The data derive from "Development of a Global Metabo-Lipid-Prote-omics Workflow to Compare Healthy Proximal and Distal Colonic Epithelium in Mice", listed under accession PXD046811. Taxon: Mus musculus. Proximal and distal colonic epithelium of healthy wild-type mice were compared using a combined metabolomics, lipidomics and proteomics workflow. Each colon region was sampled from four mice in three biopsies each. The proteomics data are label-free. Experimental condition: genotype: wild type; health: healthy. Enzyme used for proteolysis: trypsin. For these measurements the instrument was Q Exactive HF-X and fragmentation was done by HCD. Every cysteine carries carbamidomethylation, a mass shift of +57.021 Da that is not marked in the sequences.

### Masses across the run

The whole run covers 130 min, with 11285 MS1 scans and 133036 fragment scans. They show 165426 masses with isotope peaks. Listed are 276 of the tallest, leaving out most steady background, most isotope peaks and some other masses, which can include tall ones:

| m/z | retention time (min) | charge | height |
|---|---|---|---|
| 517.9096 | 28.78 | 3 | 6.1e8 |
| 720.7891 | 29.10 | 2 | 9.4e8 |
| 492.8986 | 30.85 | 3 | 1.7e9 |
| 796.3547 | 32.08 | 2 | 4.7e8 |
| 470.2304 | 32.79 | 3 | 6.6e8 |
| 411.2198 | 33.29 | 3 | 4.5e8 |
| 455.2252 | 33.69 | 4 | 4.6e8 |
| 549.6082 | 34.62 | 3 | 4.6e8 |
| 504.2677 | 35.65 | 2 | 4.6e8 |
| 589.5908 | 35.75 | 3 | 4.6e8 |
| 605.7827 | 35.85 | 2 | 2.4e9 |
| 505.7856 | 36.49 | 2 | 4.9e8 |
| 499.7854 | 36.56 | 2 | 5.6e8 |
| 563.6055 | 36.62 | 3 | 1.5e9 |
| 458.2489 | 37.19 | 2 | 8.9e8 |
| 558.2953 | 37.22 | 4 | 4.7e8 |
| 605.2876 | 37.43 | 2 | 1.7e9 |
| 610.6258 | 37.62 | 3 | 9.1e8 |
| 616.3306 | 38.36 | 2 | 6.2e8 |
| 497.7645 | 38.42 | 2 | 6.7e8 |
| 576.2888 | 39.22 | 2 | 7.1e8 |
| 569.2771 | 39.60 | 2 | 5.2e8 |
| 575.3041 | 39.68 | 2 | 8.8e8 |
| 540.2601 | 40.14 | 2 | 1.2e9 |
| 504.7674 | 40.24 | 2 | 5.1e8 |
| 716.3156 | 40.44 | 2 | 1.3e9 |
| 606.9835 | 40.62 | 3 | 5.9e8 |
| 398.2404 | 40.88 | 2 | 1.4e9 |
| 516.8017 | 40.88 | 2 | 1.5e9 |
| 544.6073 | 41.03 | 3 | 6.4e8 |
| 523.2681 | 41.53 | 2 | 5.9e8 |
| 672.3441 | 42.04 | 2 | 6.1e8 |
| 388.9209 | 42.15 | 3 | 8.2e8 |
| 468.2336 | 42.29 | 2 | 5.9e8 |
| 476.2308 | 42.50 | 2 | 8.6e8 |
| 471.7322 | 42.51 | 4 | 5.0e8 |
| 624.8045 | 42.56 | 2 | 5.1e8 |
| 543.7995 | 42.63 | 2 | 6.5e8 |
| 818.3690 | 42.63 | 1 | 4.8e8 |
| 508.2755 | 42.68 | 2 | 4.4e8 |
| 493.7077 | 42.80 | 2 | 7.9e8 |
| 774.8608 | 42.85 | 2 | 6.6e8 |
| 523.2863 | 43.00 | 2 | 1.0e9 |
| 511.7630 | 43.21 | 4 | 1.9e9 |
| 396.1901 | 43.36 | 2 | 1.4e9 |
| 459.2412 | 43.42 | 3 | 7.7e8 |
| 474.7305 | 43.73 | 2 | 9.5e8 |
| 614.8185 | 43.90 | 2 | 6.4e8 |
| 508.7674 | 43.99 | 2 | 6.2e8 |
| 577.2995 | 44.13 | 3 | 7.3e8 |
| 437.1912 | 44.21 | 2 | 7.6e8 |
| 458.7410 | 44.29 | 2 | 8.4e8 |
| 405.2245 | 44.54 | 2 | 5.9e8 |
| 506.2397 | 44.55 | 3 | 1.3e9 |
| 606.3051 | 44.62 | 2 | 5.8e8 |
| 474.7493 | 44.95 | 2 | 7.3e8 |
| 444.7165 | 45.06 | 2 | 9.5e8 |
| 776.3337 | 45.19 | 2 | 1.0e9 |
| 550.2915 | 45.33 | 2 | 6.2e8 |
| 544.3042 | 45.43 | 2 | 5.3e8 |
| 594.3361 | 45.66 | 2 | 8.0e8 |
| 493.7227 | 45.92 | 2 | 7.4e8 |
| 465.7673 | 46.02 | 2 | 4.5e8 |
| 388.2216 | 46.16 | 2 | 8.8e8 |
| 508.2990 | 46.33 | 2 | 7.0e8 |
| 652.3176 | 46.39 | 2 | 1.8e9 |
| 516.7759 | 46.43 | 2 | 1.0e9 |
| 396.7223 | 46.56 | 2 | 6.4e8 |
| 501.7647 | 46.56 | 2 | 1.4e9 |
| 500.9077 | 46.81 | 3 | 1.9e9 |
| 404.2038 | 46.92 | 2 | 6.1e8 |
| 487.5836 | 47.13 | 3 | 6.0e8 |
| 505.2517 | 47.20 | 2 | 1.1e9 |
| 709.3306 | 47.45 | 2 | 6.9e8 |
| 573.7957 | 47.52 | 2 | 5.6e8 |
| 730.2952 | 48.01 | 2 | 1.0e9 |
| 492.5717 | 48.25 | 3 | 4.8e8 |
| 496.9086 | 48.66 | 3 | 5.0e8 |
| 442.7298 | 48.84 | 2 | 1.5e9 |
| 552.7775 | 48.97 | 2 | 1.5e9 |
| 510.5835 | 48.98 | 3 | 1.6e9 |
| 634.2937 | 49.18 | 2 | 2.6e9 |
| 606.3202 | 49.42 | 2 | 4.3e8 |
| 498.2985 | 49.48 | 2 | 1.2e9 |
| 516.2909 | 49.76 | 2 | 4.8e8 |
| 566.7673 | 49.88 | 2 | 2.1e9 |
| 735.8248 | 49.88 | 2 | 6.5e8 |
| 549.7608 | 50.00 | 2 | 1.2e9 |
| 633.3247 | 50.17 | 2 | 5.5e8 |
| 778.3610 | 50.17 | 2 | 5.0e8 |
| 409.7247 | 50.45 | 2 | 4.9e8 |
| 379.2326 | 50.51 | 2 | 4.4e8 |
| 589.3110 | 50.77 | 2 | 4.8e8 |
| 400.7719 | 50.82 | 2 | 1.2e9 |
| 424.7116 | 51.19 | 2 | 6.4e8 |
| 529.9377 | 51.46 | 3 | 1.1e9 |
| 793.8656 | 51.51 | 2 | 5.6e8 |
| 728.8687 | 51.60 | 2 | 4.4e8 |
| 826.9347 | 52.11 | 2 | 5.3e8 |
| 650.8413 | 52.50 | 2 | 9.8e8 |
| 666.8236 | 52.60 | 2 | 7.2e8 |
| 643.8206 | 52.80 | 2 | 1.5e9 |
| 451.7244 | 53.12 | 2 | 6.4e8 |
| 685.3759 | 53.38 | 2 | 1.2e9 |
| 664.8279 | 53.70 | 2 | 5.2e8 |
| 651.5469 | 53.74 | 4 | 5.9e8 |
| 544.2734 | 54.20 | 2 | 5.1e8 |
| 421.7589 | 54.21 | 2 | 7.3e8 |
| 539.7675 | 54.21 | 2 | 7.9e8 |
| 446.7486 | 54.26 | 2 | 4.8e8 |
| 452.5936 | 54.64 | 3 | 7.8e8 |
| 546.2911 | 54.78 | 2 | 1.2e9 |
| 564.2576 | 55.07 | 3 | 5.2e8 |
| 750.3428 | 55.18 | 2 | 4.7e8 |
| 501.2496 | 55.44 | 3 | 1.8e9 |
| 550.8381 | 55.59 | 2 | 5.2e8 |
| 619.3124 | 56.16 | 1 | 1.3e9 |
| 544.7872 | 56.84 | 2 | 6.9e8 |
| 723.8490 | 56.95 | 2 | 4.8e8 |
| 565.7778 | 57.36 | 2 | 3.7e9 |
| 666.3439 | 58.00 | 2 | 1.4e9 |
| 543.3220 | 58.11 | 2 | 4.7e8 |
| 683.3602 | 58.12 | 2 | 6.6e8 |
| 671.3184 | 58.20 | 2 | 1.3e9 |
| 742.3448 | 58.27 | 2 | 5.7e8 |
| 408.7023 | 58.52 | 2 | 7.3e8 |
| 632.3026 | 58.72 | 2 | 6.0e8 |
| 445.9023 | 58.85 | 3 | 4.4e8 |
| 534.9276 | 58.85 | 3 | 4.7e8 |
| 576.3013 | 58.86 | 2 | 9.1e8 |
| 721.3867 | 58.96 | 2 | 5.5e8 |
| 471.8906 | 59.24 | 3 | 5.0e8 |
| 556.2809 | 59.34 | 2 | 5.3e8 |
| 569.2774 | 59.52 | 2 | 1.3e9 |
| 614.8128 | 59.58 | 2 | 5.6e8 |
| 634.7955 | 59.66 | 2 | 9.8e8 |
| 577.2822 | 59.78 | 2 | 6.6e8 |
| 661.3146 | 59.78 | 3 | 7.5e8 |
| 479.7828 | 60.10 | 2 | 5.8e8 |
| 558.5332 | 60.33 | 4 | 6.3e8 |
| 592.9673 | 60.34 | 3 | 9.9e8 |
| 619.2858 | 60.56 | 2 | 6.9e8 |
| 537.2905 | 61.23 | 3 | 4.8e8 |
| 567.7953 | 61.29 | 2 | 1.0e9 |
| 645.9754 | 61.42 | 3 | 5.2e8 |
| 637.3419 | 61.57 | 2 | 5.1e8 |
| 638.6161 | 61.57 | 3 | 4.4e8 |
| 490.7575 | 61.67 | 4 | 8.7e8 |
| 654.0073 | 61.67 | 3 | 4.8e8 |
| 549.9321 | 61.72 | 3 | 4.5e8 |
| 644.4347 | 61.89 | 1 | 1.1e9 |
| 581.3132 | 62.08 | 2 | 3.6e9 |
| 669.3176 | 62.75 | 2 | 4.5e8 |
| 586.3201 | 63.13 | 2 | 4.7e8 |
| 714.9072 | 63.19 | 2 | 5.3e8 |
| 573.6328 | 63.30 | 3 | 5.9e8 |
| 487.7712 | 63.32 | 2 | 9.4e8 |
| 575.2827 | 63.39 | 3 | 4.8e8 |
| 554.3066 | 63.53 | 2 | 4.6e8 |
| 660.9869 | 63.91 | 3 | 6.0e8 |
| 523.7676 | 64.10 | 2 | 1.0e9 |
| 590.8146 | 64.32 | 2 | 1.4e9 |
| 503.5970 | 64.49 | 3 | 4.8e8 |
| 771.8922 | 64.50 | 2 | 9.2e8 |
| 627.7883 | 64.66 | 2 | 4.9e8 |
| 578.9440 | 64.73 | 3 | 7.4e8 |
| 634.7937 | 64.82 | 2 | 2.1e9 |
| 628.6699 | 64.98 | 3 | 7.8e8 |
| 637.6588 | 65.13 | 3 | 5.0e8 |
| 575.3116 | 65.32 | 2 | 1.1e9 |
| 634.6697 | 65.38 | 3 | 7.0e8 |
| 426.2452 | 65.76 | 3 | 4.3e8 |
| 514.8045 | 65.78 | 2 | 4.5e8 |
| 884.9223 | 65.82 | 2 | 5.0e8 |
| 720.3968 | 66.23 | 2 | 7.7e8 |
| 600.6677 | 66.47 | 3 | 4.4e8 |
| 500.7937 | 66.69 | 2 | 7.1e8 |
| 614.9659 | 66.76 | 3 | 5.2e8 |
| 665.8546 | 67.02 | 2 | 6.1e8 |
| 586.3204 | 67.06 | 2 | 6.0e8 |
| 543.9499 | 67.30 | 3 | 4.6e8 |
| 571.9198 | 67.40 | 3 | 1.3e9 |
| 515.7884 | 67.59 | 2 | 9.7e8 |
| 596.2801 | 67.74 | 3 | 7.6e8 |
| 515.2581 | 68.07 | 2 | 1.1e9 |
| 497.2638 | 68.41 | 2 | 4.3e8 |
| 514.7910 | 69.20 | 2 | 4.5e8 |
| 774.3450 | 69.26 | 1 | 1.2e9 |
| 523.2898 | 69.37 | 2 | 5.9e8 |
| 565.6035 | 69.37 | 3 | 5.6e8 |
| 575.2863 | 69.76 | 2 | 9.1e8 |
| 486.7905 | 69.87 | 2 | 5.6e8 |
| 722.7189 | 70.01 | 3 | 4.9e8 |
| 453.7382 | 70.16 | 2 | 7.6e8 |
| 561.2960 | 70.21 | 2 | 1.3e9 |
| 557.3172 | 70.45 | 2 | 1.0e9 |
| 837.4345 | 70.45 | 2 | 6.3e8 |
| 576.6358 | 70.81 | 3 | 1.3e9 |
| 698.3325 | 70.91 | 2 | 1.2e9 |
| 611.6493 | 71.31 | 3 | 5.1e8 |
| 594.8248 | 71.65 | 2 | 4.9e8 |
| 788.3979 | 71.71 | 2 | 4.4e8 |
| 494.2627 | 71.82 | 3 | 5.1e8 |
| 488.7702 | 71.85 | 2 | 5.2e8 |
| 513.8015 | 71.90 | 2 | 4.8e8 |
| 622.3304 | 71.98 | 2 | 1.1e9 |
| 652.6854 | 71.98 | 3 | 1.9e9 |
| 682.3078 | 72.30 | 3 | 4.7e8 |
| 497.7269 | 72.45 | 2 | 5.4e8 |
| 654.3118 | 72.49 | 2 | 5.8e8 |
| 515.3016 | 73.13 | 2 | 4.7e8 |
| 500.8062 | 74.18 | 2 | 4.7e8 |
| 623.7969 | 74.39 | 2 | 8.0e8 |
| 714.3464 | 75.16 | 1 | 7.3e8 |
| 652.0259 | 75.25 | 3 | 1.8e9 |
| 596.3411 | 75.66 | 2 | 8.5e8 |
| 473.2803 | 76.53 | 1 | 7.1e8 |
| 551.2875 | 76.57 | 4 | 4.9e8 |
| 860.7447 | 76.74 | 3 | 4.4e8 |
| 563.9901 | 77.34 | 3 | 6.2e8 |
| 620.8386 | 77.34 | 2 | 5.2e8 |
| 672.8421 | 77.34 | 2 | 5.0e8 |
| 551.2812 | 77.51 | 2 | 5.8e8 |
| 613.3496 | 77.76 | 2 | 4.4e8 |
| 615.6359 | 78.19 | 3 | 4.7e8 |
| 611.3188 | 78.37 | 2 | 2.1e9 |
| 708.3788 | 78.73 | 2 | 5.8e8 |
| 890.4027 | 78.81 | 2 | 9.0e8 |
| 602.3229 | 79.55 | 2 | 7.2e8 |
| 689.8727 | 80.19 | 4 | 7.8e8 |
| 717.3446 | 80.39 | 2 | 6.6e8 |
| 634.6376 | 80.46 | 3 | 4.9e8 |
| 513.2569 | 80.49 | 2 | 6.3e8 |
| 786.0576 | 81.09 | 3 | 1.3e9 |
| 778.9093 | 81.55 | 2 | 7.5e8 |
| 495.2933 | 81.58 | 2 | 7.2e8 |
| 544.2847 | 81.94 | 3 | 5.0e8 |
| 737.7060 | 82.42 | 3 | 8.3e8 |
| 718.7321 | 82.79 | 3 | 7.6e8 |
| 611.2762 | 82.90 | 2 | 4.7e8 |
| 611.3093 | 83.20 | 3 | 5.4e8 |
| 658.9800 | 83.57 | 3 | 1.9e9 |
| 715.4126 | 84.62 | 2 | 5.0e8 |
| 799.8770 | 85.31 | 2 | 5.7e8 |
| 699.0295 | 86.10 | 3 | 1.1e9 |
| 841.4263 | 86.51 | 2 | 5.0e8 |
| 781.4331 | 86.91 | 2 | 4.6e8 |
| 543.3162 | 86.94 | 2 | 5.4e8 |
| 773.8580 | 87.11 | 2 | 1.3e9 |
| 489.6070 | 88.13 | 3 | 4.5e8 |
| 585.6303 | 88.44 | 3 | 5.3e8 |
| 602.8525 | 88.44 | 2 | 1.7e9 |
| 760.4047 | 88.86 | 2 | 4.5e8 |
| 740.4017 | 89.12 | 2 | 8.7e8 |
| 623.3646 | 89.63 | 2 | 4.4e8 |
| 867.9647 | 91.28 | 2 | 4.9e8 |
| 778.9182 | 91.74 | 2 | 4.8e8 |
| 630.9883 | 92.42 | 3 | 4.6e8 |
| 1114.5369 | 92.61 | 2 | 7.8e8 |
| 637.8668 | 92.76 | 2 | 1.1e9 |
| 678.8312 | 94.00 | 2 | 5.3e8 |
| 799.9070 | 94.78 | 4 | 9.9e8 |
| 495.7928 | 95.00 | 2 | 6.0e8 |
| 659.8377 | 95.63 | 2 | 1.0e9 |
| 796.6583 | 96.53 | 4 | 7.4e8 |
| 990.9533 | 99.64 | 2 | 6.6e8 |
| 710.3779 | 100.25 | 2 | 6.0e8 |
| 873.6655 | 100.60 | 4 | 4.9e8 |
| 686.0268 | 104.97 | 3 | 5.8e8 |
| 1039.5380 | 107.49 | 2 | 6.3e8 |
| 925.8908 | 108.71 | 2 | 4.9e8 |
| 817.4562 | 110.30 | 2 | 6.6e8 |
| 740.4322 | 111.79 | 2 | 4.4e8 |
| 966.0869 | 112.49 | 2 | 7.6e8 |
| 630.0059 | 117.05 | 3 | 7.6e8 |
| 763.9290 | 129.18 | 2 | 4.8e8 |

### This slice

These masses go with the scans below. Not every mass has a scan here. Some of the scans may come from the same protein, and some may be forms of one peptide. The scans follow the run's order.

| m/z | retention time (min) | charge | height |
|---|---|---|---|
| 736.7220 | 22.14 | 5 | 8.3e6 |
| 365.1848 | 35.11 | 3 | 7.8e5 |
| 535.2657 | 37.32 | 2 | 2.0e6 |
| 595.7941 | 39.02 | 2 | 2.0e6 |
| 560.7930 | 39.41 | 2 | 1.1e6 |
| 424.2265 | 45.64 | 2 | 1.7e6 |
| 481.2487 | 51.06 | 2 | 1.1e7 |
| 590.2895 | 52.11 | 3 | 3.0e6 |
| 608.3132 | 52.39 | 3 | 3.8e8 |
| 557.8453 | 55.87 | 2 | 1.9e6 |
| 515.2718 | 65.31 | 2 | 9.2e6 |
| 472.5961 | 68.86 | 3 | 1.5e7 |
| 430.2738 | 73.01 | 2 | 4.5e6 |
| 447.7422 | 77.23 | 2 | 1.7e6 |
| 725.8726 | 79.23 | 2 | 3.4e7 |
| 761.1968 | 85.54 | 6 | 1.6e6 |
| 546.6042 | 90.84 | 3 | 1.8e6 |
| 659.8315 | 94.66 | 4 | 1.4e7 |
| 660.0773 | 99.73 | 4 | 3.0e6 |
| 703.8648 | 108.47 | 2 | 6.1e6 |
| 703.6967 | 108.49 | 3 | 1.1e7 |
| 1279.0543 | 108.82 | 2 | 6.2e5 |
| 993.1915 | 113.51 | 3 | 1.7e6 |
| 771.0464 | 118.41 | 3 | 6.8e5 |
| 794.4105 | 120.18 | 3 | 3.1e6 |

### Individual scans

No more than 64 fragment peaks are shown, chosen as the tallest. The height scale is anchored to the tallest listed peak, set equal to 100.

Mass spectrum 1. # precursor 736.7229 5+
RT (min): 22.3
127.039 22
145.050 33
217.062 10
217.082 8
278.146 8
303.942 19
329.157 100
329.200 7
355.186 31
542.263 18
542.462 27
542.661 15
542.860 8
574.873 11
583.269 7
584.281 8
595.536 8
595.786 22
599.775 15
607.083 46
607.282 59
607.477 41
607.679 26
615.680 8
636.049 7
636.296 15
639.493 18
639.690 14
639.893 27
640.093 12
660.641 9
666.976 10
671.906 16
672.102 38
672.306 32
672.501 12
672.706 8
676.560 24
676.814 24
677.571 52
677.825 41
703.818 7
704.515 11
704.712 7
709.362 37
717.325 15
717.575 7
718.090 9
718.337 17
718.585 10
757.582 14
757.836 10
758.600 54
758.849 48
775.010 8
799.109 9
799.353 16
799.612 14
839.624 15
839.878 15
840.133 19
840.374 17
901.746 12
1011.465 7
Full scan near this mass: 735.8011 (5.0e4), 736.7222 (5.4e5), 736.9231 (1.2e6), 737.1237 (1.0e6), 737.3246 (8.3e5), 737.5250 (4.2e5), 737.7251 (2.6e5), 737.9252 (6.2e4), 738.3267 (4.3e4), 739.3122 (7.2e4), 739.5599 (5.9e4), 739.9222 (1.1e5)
Fragment matches: none made
Likeliest peptide: unidentified

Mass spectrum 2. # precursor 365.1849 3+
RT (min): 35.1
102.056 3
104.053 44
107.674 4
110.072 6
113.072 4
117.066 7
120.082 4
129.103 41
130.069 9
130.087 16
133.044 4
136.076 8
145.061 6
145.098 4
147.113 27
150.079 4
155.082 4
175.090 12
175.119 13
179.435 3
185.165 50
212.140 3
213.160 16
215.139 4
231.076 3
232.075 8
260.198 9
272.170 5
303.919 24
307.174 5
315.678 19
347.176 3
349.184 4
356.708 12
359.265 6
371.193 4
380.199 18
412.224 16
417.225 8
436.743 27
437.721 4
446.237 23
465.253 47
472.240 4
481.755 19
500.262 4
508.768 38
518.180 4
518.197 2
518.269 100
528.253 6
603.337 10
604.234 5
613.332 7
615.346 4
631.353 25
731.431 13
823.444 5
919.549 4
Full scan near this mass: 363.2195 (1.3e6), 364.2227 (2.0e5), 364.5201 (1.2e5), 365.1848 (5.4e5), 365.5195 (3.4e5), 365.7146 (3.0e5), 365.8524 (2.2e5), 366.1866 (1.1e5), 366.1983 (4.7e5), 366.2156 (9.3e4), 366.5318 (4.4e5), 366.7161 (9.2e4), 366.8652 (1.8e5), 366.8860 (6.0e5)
Fragment matches: 147.113 y1 +K | 260.198 y2 +L | 359.265 y3 +V | 603.337 y5 +ED | 731.431 y6 +K | 446.237 y7(2+) +C | 481.755 y8(2+) +A | 129.103 y1-H2O | 130.087 y1-NH3 | 437.721 y7-NH3(2+) | 175.090 a2 | 472.240 int(KEDV) | 102.056 imm. E | 104.053 imm. M | 133.044 imm. C(cam)
Likeliest peptide: MACKEDVLK
Estimated confidence: near certain, 99%
Protein: Golgi apparatus protein 1 (Glg1, Q61543)

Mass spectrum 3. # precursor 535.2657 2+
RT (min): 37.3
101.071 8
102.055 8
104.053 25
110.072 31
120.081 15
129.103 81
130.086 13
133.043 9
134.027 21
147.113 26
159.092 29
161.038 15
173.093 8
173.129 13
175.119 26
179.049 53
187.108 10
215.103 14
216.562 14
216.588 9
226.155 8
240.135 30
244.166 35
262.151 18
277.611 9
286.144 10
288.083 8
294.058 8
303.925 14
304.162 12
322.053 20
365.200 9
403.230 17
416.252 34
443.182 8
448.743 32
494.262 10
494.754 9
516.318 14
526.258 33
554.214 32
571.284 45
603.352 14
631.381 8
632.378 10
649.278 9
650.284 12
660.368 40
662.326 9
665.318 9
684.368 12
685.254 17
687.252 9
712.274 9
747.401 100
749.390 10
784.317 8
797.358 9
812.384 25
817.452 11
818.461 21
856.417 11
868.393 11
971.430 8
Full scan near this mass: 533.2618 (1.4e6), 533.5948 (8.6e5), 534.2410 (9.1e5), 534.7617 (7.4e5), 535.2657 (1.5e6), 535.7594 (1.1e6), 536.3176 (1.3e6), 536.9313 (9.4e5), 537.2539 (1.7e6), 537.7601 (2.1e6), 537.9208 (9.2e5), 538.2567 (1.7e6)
Fragment matches: none made
Likeliest peptide: unidentified
A peptide near this m/z would explain some peaks: HCQQMVWSKPTAK (3+), giving 147.113 y1 | 416.252 y4 | 554.214 b4 | 631.381 y6 | 685.254 b5 | 817.452 y7

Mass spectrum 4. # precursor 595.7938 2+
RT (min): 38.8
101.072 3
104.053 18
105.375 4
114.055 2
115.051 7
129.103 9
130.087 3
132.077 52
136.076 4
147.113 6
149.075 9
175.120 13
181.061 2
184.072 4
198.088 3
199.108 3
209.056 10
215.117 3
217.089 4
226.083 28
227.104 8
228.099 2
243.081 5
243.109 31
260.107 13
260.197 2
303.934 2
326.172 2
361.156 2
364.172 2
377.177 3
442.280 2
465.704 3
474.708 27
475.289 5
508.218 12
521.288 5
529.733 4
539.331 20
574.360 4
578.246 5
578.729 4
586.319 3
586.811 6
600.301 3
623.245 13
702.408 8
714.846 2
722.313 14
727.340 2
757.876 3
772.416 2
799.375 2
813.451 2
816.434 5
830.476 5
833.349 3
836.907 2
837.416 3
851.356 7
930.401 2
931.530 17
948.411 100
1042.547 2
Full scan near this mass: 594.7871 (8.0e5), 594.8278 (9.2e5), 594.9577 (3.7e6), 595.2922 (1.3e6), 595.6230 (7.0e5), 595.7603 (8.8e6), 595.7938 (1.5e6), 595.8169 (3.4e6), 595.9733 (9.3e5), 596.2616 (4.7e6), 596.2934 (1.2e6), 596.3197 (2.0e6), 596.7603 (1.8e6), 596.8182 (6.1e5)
Fragment matches: 175.120 y1 +R | 442.280 y4 +PVA | 539.331 y5 +P | 816.434 y7 +NY | 228.099 b3-H2O | 136.076 imm. Y
Likeliest peptide: ASSENYPPVAR
Estimated confidence: very likely, 90%
Protein: Sorbin and SH3 domain containing 1 (Sorbs1, A0A668KLG2)

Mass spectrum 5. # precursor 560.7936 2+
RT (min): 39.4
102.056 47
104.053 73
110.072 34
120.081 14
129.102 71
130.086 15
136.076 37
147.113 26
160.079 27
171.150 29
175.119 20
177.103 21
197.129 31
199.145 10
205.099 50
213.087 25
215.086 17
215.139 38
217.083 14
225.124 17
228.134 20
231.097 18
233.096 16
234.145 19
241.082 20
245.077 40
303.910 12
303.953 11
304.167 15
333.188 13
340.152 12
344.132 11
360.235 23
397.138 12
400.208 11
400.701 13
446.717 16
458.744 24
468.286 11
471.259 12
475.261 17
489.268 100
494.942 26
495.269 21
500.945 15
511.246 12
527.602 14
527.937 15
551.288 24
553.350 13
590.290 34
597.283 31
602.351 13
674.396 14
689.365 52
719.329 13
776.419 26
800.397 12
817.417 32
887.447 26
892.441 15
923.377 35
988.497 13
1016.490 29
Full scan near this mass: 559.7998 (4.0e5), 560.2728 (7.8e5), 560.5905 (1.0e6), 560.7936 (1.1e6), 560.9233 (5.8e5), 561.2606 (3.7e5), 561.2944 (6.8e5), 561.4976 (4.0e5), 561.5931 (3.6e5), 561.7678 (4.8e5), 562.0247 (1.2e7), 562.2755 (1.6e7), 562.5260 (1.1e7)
Fragment matches: 147.113 y1 +K | 360.235 y3 +GR | 475.261 y4 +D | 590.290 y5 +D | 689.365 y6 +V | 817.417 y7 +Q | 458.744 y8(2+) +V | 205.099 b2 +GF | 304.167 b3 +V | 129.102 y1-H2O | 130.086 y1-NH3 | 800.397 y7-NH3 | 400.208 y7-H2O(2+) | 400.701 y7-NH3(2+) | 177.103 a2 | 120.081 imm. F
Likeliest peptide: GFVQVDDGRK
Estimated confidence: near certain, 99%
Protein: Arginine--tRNA ligase, cytoplasmic (Rars1, Q9D0I9)

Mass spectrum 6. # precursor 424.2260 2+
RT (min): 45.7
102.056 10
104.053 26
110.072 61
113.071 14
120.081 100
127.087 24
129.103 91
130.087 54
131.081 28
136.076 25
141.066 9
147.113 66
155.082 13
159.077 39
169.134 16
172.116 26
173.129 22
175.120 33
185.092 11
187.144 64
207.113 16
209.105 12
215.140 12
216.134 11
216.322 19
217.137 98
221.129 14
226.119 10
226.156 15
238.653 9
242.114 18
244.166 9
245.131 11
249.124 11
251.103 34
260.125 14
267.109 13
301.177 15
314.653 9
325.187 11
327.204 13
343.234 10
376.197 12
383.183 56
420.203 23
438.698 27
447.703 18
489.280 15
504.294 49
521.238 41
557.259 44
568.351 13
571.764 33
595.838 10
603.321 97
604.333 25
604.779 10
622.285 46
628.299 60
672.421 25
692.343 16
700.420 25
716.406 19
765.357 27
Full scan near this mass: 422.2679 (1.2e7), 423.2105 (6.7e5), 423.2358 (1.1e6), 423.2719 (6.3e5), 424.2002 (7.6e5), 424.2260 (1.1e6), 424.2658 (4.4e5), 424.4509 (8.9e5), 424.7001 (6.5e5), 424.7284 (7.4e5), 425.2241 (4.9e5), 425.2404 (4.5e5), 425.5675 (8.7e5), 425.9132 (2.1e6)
Fragment matches: 175.120 y1 +R | 376.197 y3 +NS | 489.280 y4 +I | 603.321 y5 +N | 716.406 y6 +I | 245.131 b2 +MI | 217.137 a2 | 104.053 imm. M
Likeliest peptide: MININSR
Estimated confidence: very likely, 85%
Protein: Arginine--tRNA ligase, cytoplasmic (Rars1, Q9D0I9)

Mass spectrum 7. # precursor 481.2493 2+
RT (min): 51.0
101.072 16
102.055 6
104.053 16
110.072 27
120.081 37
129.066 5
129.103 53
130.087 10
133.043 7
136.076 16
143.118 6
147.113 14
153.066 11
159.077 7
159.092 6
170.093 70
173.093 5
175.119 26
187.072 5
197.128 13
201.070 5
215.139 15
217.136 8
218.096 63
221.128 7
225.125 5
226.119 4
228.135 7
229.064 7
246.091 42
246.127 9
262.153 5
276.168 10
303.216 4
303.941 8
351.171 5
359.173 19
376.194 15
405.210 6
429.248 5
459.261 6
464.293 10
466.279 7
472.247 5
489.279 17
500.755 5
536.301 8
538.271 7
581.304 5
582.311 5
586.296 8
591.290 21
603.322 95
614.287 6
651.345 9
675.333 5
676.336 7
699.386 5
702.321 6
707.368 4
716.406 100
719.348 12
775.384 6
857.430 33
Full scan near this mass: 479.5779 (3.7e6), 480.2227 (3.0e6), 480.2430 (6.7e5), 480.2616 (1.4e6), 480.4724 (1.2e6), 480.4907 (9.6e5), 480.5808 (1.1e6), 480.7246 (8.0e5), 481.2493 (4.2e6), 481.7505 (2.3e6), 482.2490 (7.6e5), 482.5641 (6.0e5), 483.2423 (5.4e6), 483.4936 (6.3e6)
Compared with scan 6, the neutral mass is about 114.05 Da heavier. Shared peaks include that scan's y1, y3, y4, y5 and y6. Shifted by that mass: scan 6's b2 to 359.173 (b3 here).
Fragment matches: 175.119 y1 +R | 262.153 y2 +S | 376.194 y3 +N | 489.279 y4 +I | 603.322 y5 +N | 716.406 y6 +I | 246.091 b2 +NM | 359.173 b3 +I | 586.296 b5 +NI | 699.386 y6-NH3 | 229.064 b2-NH3 | 218.096 a2 | 472.247 precursor-H2O(2+) | 228.135 int(IN) | 104.053 imm. M
Likeliest peptide: NMININSR
Estimated confidence: near certain, 99%
Protein: Arginine--tRNA ligase, cytoplasmic (Rars1, Q9D0I9)

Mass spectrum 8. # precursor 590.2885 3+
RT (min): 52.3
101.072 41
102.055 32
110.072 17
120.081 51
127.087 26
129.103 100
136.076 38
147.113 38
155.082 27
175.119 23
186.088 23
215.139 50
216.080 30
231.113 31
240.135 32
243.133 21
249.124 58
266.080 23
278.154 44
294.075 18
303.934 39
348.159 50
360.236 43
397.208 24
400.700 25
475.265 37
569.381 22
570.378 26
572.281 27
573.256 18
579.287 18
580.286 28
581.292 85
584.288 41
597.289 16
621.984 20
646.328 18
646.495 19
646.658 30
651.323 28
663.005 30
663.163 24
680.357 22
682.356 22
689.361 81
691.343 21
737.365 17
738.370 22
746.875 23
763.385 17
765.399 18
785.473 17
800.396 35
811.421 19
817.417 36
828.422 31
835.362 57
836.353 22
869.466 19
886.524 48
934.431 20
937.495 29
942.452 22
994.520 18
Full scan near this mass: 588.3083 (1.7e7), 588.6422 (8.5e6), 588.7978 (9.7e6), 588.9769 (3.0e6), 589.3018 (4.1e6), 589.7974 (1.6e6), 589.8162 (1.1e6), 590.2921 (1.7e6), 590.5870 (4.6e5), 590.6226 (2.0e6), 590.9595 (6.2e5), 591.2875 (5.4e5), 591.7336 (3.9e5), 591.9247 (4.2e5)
Against scan 5, the neutral mass is about 648.27 Da heavier. Shared peaks include scan 5's y1, y3, y4, y6 and y7.
Fragment matches: 147.113 y1 +K | 360.236 y3 +GR | 475.265 y4 +D | 689.361 y6 +VD | 817.417 y7 +Q | 682.356 y12(2+) | 746.875 y13(2+) +E | 129.103 y1-H2O | 572.281 y5-H2O | 573.256 y5-NH3 | 800.396 y7-NH3 | 400.700 y7-NH3(2+) | 738.370 y13-NH3(2+) | 835.362 b7-H2O | 836.353 b7-NH3 | 934.431 b8-H2O | 102.055 a1 | 249.124 a2 | 584.288 precursor-H2O(3+) | 101.072 imm. Q | 120.081 imm. F
Likeliest peptide: EFEDKGFVQVDDGRK
Estimated confidence: near certain, 99%
Protein: Arginine--tRNA ligase, cytoplasmic (Rars1, Q9D0I9)

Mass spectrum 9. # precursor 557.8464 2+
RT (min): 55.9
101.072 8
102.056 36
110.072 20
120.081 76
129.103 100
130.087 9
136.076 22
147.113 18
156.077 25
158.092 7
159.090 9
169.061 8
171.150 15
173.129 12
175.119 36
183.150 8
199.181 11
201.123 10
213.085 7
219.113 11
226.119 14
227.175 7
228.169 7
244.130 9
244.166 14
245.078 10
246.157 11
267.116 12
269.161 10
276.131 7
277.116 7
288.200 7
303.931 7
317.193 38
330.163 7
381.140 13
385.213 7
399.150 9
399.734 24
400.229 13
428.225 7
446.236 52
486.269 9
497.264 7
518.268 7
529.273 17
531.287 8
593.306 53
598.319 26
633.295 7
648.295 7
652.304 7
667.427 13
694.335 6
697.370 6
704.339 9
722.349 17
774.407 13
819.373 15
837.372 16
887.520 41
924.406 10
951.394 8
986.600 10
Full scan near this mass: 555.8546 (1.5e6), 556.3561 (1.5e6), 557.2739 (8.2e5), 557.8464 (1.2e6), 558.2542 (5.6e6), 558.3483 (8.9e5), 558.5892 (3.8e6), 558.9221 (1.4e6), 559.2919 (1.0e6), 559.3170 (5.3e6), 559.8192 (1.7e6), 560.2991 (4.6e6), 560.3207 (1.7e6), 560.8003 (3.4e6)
Fragment matches: 147.113 y1 +K | 887.520 y8 | 986.600 y9 +V | 228.169 b2 +KV | 129.103 y1-H2O | 130.087 y1-NH3 | 101.072 imm. Q
Likeliest peptide: KVLGLQDTIK
Estimated confidence: very likely, 90%
Protein: Paralemmin-1 (Palm, Q9Z0P4)
Probably mixed in: DKFQETSDEFEAAR (3+), giving 175.119 y1 | 244.130 b2 | 246.157 y2 | 317.193 y3 | 446.236 y4 | 593.306 y5 | 648.295 b5 | 722.349 y6 | 837.372 y7 | 924.406 y8

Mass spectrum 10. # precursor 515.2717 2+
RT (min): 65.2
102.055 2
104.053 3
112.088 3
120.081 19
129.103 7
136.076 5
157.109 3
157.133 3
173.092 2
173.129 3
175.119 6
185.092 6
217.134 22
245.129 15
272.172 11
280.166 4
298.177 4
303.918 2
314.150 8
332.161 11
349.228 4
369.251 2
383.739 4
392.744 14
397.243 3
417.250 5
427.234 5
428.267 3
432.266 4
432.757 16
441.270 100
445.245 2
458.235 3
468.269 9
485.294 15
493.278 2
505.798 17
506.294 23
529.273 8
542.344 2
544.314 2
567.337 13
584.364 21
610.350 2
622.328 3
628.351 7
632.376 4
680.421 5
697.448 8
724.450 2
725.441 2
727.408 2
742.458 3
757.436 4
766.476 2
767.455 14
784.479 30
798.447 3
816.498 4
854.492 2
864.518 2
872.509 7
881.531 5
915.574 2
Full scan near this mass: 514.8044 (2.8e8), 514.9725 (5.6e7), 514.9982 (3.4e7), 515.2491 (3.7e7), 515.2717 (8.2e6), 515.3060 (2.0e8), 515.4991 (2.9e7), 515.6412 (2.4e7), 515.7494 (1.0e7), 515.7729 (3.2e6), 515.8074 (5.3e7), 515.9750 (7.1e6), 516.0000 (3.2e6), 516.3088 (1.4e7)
Fragment matches: 175.119 y1 +R | 272.172 y2 +P | 428.267 y4 +VG | 767.455 y7 +PEI | 157.109 y1-H2O | 332.161 a3 | 102.055 imm. E | 112.088 imm. R-NH3 | 120.081 imm. F
Likeliest peptide: FDPEIVGPR
Estimated confidence: very likely, 90%
Protein: Copper-transporting ATPase 2 (Atp7b, Q64446)

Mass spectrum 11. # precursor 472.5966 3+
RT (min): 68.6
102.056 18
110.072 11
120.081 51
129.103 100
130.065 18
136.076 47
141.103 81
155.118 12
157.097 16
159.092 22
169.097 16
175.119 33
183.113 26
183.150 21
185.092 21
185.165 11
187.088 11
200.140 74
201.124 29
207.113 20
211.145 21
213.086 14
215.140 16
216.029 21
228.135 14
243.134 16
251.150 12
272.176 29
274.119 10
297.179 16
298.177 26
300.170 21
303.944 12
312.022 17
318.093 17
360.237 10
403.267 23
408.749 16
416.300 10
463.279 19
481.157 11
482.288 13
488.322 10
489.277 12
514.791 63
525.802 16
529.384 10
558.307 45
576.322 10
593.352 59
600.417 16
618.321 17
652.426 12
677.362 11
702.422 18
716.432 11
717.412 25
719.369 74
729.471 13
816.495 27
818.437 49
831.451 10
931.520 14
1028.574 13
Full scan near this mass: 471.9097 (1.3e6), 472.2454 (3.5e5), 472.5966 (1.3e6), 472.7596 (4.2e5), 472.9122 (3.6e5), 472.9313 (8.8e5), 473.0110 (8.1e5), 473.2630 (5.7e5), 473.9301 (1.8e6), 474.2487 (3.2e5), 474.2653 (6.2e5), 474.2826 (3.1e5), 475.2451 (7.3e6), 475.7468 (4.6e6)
Fragment matches: none made
Likeliest peptide: none found
A peptide near this m/z would explain some peaks: IWSPLVTEEGKR (3+), giving 175.119 y1 | 300.170 b2 | 360.237 y3 | 489.277 y4 | 618.321 y5 | 719.369 y6 | 818.437 y7 | 931.520 y8 | 1028.574 y9

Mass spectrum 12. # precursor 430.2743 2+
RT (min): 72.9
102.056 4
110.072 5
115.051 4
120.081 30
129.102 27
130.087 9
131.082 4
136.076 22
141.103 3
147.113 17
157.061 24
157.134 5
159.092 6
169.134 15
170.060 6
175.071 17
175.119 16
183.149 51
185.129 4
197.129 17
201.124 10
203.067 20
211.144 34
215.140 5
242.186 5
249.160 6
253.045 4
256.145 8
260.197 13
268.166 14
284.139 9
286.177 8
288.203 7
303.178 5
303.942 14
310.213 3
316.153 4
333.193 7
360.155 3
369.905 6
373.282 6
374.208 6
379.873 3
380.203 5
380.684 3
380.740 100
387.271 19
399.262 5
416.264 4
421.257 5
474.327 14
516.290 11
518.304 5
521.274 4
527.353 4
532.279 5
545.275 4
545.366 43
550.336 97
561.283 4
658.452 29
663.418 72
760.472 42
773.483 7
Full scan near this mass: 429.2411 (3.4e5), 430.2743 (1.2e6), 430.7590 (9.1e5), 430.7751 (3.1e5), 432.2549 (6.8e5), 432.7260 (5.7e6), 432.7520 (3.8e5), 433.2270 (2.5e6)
Fragment matches: 175.119 y1 +R | 288.203 y2 +L | 387.271 y3 +V | 550.336 y4 +Y | 663.418 y5 +L | 760.472 y6 +P | 380.740 y6(2+) | 197.129 b2 +VP | 310.213 b3 +L | 169.134 a2 | 183.149 int(PL-CO) | 211.144 int(PL) | 374.208 int(PLY) | 136.076 imm. Y
Likeliest peptide: VPLYVLR
Estimated confidence: near certain, 99%
Protein: U8 snoRNA-decapping enzyme (Nudt16, Q6P3D0)
Probably mixed in: SDIATLLK (2+), giving 147.113 y1 | 203.067 b2 | 260.197 y2 | 316.153 b3 | 373.282 y3 | 474.327 y4 | 545.366 y5 | 658.452 y6 | 773.483 y7

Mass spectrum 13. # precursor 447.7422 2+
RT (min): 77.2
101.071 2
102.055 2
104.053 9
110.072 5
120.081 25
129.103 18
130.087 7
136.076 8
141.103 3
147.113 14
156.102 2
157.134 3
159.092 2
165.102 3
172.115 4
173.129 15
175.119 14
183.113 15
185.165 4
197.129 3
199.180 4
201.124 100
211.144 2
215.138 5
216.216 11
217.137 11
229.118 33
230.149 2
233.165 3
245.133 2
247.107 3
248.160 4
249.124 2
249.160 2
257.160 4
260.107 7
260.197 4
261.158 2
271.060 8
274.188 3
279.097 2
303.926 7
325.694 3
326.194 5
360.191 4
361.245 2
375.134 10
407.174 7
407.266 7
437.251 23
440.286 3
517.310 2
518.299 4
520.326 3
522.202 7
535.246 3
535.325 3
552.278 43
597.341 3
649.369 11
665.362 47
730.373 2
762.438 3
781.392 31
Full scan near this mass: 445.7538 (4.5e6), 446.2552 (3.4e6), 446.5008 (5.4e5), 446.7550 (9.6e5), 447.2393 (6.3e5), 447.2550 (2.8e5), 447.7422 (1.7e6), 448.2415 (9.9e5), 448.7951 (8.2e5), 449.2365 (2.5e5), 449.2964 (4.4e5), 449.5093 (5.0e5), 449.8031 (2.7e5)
Fragment matches: 147.113 y1 +K | 260.197 y2 +I | 407.266 y3 +F | 535.325 y4 +Q | 781.392 y6 +DM | 229.118 b2 +LD | 129.103 y1-H2O | 130.087 y1-NH3 | 517.310 y4-H2O | 518.299 y4-NH3 | 201.124 a2 | 375.134 int(DMQ) | 407.174 int(MQF) | 522.202 int(DMQF) | 101.071 imm. Q | 104.053 imm. M | 120.081 imm. F
Likeliest peptide: LDMQFIK
Estimated confidence: near certain, 99%
Protein: BAR/IMD domain-containing adapter protein 2-like 2 (Baiap2l2, Q80Y61)

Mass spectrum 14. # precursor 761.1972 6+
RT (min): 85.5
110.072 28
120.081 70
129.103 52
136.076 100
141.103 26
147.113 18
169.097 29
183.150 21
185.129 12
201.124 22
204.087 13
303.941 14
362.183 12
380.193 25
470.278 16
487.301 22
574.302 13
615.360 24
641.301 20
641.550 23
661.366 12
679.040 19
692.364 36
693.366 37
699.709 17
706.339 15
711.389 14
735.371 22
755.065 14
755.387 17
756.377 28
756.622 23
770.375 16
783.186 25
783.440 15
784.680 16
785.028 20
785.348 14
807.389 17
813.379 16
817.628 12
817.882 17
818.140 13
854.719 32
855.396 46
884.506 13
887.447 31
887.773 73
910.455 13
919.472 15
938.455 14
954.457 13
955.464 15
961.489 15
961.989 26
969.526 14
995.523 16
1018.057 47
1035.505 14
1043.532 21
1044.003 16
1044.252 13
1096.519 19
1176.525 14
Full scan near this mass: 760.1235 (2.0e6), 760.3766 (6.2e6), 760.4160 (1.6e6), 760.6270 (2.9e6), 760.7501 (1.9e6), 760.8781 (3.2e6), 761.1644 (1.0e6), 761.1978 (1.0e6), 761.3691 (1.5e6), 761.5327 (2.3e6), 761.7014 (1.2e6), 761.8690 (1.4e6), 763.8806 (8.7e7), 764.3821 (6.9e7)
Fragment matches: 147.113 y1 +K | 813.379 y15(2+) | 938.455 y17(2+) +IH | 1176.525 y21(2+) | 784.680 y21(3+) | 854.719 y23(3+) +PI | 574.302 b5 | 1035.505 b9 | 919.472 b16(2+) | 129.103 y1-H2O | 201.124 y2-NH3 | 910.455 b16-H2O(2+) | 706.339 int(PDKTTY) | 110.072 imm. H | 120.081 imm. F | 136.076 imm. Y
Likeliest peptide: KVVSCLSTCIFPDKTTYPIDETMIHNGPPHSSNFGYSYAK
Estimated confidence: toss-up, 60%
Protein: GDP-L-fucose synthase (Gfus, P23591), if the peptide is right
Probably mixed in: EIHPPFKPATGRPEDTFYFDPEFTAK (4+), giving 380.193 b3 | 692.364 y6 | 807.389 y7 | 954.457 y8

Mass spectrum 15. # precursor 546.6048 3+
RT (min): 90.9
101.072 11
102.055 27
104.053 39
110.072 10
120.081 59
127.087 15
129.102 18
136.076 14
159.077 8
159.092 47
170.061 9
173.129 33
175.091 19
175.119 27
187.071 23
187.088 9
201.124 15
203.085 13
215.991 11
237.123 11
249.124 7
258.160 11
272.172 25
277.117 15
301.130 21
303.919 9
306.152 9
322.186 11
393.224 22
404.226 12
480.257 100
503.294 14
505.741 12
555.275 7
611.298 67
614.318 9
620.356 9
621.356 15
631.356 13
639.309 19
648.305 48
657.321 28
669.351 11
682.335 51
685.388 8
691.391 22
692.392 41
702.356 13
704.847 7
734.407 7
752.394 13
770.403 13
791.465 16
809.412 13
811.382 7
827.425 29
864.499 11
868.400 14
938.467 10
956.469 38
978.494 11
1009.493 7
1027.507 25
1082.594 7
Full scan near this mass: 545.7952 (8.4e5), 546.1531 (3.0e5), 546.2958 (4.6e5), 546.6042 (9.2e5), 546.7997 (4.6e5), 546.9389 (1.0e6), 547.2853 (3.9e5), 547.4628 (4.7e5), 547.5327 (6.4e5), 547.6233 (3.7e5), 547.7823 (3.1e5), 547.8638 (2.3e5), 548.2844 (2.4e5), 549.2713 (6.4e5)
Fragment matches: 175.119 y1 +R | 322.186 y2 +F | 393.224 y3 +A | 480.257 y4 +S | 611.298 y5 +M | 306.152 y5(2+) | 682.335 y6 +A | 811.382 y7 +E | 868.400 y8 +G | 657.321 b5 | 770.403 b6 +L | 827.425 b7 +G | 956.469 b8 +E | 1027.507 b9 +A | 639.309 b5-H2O | 752.394 b6-H2O | 809.412 b7-H2O | 938.467 b8-H2O | 1009.493 b9-H2O | 505.741 b9-NH3(2+) | 102.055 a1 | 159.077 int(SA) | 175.091 int(AM-CO) | 187.071 int(GE) | 203.085 int(AM) | 104.053 imm. M | 120.081 imm. F
Likeliest peptide: ELREELGEAMSAFR
Estimated confidence: near certain, 99%
Protein: U8 snoRNA-decapping enzyme (Nudt16, Q6P3D0)
Probably mixed in: FRDLHPDEVADLFQVTQR (4+), giving 404.226 y3 | 503.294 y4 | 631.356 y5 | 669.351 b5

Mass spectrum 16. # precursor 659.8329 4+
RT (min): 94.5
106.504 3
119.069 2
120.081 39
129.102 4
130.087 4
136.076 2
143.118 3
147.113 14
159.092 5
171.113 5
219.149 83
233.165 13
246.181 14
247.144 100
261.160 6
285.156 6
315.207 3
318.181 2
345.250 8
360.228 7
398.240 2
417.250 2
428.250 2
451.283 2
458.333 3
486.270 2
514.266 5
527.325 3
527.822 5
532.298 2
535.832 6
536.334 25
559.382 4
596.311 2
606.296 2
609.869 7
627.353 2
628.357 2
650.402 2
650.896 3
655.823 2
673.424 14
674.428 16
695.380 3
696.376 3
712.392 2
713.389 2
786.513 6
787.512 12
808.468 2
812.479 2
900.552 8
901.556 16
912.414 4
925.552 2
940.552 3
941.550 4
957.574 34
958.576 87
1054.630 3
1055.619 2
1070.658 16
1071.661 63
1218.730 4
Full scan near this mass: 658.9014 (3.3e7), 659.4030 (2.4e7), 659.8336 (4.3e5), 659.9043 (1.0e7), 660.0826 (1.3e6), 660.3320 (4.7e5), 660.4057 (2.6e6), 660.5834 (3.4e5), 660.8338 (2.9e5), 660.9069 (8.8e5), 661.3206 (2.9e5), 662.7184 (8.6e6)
Fragment matches: 912.414 y7 | 606.296 y9(2+) +WI | 655.823 y10(2+) +V | 171.113 b2 +GI | 143.118 a2 | 120.081 imm. F | 159.092 imm. W
Likeliest peptide: GIWHNDNKTFLVWINEEDHLR
Estimated confidence: toss-up, 60%
Protein: Creatine kinase B-type (Ckb, Q04447), if the peptide is right
Probably mixed in: VFIGNLNTLVVK (2+), giving 147.113 y1 | 246.181 y2 | 247.144 b2 | 345.250 y3 | 360.228 b3 | 417.250 b4 | 458.333 y4 | 559.382 y5 | 673.424 y6 | 786.513 y7 | 900.552 y8 | 957.574 y9 | 1070.658 y10

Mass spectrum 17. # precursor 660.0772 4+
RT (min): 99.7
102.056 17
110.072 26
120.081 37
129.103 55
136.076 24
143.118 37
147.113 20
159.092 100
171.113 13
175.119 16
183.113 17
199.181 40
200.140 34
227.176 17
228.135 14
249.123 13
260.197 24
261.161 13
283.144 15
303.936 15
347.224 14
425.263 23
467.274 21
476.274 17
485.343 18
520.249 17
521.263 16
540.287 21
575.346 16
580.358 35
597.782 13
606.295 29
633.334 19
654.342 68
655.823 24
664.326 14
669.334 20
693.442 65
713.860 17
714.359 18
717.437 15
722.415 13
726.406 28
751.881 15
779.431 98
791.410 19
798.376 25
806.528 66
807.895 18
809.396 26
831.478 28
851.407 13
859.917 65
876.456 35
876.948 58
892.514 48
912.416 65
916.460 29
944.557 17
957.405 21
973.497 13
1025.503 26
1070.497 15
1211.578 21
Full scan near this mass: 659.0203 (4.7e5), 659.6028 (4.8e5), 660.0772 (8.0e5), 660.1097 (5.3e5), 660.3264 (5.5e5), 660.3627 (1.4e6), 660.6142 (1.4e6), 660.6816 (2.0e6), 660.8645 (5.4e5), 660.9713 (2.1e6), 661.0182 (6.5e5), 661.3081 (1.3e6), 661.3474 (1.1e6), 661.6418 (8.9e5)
Fragment matches: 175.119 y1 +R | 425.263 y3 +HL | 540.287 y4 +D | 669.334 y5 +E | 798.376 y6 +E | 912.416 y7 +N | 1025.503 y8 +I | 1211.578 y9 +W | 606.295 y9(2+) | 655.823 y10(2+) +V | 171.113 b2 +GI | 664.326 b11(2+) | 713.860 b12(2+) +V | 597.782 y9-NH3(2+) | 143.118 a2 | 102.056 imm. E | 110.072 imm. H | 120.081 imm. F | 159.092 imm. W | 714.359 b12(2+) isotope
Likeliest peptide: GIWHNDN[+0.9840]KTFLVWINEEDHLR
Estimated confidence: toss-up, 50%
Not ruled out: GIWHN[+0.9840]DNKTFLVWINEEDHLR (toss-up, 45%)
The fragments leave the site open.
Protein: Creatine kinase B-type (Ckb, Q04447)

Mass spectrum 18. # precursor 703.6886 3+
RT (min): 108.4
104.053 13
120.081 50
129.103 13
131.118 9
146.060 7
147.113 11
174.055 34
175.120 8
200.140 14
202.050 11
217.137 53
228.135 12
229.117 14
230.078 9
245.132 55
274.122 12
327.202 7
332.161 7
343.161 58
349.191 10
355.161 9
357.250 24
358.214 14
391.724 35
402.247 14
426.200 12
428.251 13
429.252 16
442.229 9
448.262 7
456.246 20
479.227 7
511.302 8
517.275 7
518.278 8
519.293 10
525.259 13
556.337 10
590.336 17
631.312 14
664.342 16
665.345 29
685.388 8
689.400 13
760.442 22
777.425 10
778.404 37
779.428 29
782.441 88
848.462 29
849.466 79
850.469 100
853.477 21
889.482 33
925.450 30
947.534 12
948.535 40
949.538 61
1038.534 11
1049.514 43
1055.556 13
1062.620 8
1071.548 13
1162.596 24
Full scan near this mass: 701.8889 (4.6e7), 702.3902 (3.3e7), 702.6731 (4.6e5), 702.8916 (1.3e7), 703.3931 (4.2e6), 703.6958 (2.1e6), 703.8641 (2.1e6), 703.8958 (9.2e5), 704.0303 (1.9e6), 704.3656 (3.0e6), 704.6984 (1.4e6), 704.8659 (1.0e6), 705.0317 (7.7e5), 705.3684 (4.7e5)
Fragment matches: 147.113 y1 +K | 349.191 y3 +MA | 448.262 y4 +V | 519.293 y5 +A | 590.336 y6 +A | 689.400 y7 +V | 760.442 y8 +A | 889.482 y9 +E | 1049.514 y10 +C | 525.259 y10(2+) | 1162.596 y11 +L | 129.103 y1-H2O | 200.140 y2-H2O | 332.161 y3-NH3 | 104.053 imm. M
Likeliest peptide: VNMWRM[+15.9949]LLCEAVAAVMAK
Estimated confidence: toss-up, 55%
Not ruled out: VNM[+15.9949]WRMLLCEAVAAVMAK (toss-up, 40%)
The fragments leave the site open.
Protein: Arginine--tRNA ligase, cytoplasmic (Rars1, Q9D0I9)

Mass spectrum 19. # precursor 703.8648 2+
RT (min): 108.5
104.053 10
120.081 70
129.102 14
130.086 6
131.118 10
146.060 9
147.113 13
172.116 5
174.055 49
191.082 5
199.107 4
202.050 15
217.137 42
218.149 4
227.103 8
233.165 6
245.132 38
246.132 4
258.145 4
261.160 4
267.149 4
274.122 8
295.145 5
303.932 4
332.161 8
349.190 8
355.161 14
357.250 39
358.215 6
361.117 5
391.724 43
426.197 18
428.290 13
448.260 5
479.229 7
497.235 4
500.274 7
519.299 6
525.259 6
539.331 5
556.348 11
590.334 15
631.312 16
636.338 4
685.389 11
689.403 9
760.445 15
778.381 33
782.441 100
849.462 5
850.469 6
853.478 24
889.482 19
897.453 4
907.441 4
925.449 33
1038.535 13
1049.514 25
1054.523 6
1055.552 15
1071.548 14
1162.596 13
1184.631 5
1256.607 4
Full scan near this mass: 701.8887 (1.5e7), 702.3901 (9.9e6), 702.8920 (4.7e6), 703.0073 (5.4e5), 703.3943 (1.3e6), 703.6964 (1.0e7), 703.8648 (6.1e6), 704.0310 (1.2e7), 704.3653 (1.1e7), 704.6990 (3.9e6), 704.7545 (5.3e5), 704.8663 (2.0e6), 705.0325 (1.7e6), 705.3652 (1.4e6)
Fragment matches: 147.113 y1 +K | 218.149 y2 +A | 349.190 y3 +M | 448.260 y4 +V | 519.299 y5 +A | 590.334 y6 +A | 689.403 y7 +V | 760.445 y8 +A | 889.482 y9 +E | 1049.514 y10 +C | 525.259 y10(2+) | 1162.596 y11 +L | 245.132 b2 +ML | 358.215 b3 +L | 129.102 y1-H2O | 130.086 y1-NH3 | 332.161 y3-NH3 | 217.137 a2 | 361.117 int(CEA) | 104.053 imm. M
Likeliest peptide: MLLCEAVAAVMAK
Estimated confidence: near certain, 99%
Protein: Arginine--tRNA ligase, cytoplasmic (Rars1, Q9D0I9)

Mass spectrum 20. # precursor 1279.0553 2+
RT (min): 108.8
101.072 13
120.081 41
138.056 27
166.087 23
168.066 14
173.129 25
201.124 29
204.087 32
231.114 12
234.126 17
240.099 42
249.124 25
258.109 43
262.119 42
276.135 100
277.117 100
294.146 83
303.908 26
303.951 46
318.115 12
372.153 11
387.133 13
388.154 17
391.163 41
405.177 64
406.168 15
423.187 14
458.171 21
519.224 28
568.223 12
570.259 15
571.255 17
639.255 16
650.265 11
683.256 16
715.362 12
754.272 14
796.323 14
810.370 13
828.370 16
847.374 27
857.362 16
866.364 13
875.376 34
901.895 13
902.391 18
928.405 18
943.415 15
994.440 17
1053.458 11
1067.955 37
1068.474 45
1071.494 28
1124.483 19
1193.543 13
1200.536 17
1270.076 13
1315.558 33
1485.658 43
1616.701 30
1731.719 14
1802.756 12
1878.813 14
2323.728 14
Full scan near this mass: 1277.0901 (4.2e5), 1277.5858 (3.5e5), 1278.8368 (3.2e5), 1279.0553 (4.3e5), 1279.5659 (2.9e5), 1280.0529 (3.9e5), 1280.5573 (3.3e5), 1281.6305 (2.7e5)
Fragment matches: 166.087 y1 +F | 294.146 y2 +Q | 423.187 y3 +E | 570.259 y4 +F | 249.124 b2 +FT | 875.376 b7 | 1071.494 b9 +PV | 1200.536 b10 +E | 1315.558 b11 +D | 1485.658 b13 +GI | 1616.701 b14 +M | 1731.719 b15 +D | 866.364 b15(2+) | 1802.756 b16 +A | 901.895 b16(2+) | 994.440 b18(2+) +AN | 1067.955 b19(2+) +F | 276.135 y2-H2O | 277.117 y2-NH3 | 405.177 y3-H2O | 406.168 y3-NH3 | 231.114 b2-H2O | 857.362 b7-H2O | 928.405 b17-H2O(2+) | 847.374 a7 | 234.126 int(NF-CO) | 240.099 int(EQ-H2O) | 258.109 int(EQ) | 262.119 int(NF) | 372.153 int(DAAN) | 391.163 int(NFE) | 519.224 int(NFEQ) | 101.072 imm. Q | 120.081 imm. F | 902.391 b16(2+) isotope
Likeliest peptide: FTLDCTHPVEDGIMDAANFEQF
Estimated confidence: near certain, 99%
Protein: Large ribosomal subunit protein eL22 (Rpl22, P67984)

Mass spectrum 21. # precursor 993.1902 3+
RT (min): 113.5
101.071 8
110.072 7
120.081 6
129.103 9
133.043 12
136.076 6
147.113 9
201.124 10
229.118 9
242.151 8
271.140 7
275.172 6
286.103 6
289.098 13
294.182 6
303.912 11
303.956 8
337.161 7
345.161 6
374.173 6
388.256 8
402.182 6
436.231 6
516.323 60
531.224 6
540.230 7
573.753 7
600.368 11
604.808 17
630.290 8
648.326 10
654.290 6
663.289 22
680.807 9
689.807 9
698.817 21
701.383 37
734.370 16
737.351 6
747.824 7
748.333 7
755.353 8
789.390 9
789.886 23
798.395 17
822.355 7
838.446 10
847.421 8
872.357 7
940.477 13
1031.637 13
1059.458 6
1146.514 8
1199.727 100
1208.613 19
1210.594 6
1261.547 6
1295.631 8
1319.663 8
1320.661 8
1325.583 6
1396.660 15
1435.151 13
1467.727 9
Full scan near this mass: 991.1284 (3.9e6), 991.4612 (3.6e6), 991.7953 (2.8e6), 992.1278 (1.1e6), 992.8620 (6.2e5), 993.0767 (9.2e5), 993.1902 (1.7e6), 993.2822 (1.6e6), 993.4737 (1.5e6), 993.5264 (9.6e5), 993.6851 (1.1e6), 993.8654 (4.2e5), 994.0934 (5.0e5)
Fragment matches: 1031.637 y9 | 516.323 y9(2+) | 1199.727 y11 +PA | 600.368 y11(2+) | 345.161 b3 +LAC | 1059.458 b10-H2O | 402.182 int(LCQ) | 101.071 imm. Q | 110.072 imm. H | 133.043 imm. C(cam)
Likeliest peptide: LACCSLDGSISLCQLVPAPPTVLHVLR via the M+1 peak
Estimated confidence: toss-up, 60%
Protein: WD repeat-containing protein 13 (Wdr13, Q91V09), if the peptide is right

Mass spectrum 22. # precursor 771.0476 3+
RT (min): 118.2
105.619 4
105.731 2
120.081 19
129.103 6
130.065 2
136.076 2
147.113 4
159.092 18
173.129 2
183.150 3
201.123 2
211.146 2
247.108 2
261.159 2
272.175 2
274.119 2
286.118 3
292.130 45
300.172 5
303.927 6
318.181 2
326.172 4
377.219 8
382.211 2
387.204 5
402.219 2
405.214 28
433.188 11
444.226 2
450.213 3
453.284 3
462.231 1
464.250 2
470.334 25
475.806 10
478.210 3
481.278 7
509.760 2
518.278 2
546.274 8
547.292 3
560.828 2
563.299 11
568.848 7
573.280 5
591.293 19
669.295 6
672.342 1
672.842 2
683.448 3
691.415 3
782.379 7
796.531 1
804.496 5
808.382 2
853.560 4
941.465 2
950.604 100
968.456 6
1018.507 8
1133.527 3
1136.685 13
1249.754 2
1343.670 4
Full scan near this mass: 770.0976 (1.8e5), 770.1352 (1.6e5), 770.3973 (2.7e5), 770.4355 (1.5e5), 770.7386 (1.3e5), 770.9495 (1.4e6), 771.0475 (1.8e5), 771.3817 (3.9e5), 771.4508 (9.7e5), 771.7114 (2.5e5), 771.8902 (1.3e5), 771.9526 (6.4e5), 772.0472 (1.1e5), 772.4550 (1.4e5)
Fragment matches: 808.382 y6 | 1018.507 y8 +PL | 509.760 y8(2+) | 1133.527 y9 +D | 1343.670 y11 +PL | 672.342 y11(2+) | 669.295 b7 | 782.379 b8 +I | 968.456 b9 +W | 120.081 imm. F | 159.092 imm. W | 672.842 y11(2+) isotope
Likeliest peptide: DRGGPADIWPLDPLNGEWFR
Estimated confidence: very likely, 90%
Protein: N-acylethanolamine-hydrolyzing acid amidase (Naaa, Q9D7V9)
Probably mixed in: SGFLWPGLNVPLIK (2+), giving 147.113 y1 | 292.130 b3 | 405.214 b4 | 470.334 y4 | 591.293 b5 | 683.448 y6 | 796.531 y7 | 950.604 y9 | 1136.685 y10

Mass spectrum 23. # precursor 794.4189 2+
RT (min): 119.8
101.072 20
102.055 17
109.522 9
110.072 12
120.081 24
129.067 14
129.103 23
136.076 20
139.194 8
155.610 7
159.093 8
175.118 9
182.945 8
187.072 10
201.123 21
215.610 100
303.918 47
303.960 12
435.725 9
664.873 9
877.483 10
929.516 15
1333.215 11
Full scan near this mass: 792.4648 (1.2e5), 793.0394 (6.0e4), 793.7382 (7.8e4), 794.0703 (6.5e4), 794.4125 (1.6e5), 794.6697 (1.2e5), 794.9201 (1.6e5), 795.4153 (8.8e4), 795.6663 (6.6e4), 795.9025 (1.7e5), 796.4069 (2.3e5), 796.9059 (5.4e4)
Fragment matches: none made
Likeliest peptide: unknown

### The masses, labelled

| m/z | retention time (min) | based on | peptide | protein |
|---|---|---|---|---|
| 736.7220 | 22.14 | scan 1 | unassigned | - |
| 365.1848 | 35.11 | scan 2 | MACKEDVLK | Glg1 |
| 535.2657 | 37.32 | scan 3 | unassigned | - |
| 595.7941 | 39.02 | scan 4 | ASSENYPPVAR | Sorbs1 |
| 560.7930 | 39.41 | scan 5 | GFVQVDDGRK | Rars1 |
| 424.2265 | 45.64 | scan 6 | MININSR | Rars1 |
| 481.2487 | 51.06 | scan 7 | NMININSR | Rars1 |
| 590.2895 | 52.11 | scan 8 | EFEDKGFVQVDDGRK | Rars1 |
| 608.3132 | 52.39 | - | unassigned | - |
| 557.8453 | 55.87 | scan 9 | KVLGLQDTIK | Palm |
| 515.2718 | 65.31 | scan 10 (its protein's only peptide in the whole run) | FDPEIVGPR | Atp7b (rests on one peptide) |
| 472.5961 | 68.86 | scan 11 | unassigned | - |
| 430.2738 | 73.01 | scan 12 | VPLYVLR | Nudt16 |
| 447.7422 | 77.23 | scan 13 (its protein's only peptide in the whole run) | LDMQFIK | Baiap2l2 (rests on one peptide) |
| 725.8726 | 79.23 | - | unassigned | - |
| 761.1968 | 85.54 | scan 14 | KVVSCLSTCIFPDKTTYPIDETMIHNGPPHSSNFGYSYAK (uncertain) | Gfus, if the peptide is right |
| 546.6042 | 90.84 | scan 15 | ELREELGEAMSAFR | Nudt16 |
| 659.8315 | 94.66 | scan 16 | GIWHNDNKTFLVWINEEDHLR (uncertain) | Ckb, if the peptide is right |
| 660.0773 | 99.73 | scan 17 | GIWHNDN[+0.9840]KTFLVWINEEDHLR (site uncertain) | Ckb |
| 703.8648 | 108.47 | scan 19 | MLLCEAVAAVMAK | Rars1 |
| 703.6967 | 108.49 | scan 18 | VNMWRM[+15.9949]LLCEAVAAVMAK (site uncertain) | Rars1 |
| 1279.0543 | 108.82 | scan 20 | FTLDCTHPVEDGIMDAANFEQF | Rpl22 |
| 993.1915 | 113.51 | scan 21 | LACCSLDGSISLCQLVPAPPTVLHVLR via the M+1 peak (uncertain) | Wdr13, if the peptide is right |
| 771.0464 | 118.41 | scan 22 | DRGGPADIWPLDPLNGEWFR | Naaa |
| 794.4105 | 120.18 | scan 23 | unassigned | - |

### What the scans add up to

- Scans 5, 6, 7, 8, 18 and 19: 6 peptides of Arginine--tRNA ligase, cytoplasmic (Rars1, Q9D0I9). These scans cover residues 72-79, 348-362 and 630-647 of its 660 residues.
- Scans 12 and 15: 2 peptides of U8 snoRNA-decapping enzyme (Nudt16, Q6P3D0). These scans cover residues 76-89 and 143-149 of its 195 residues.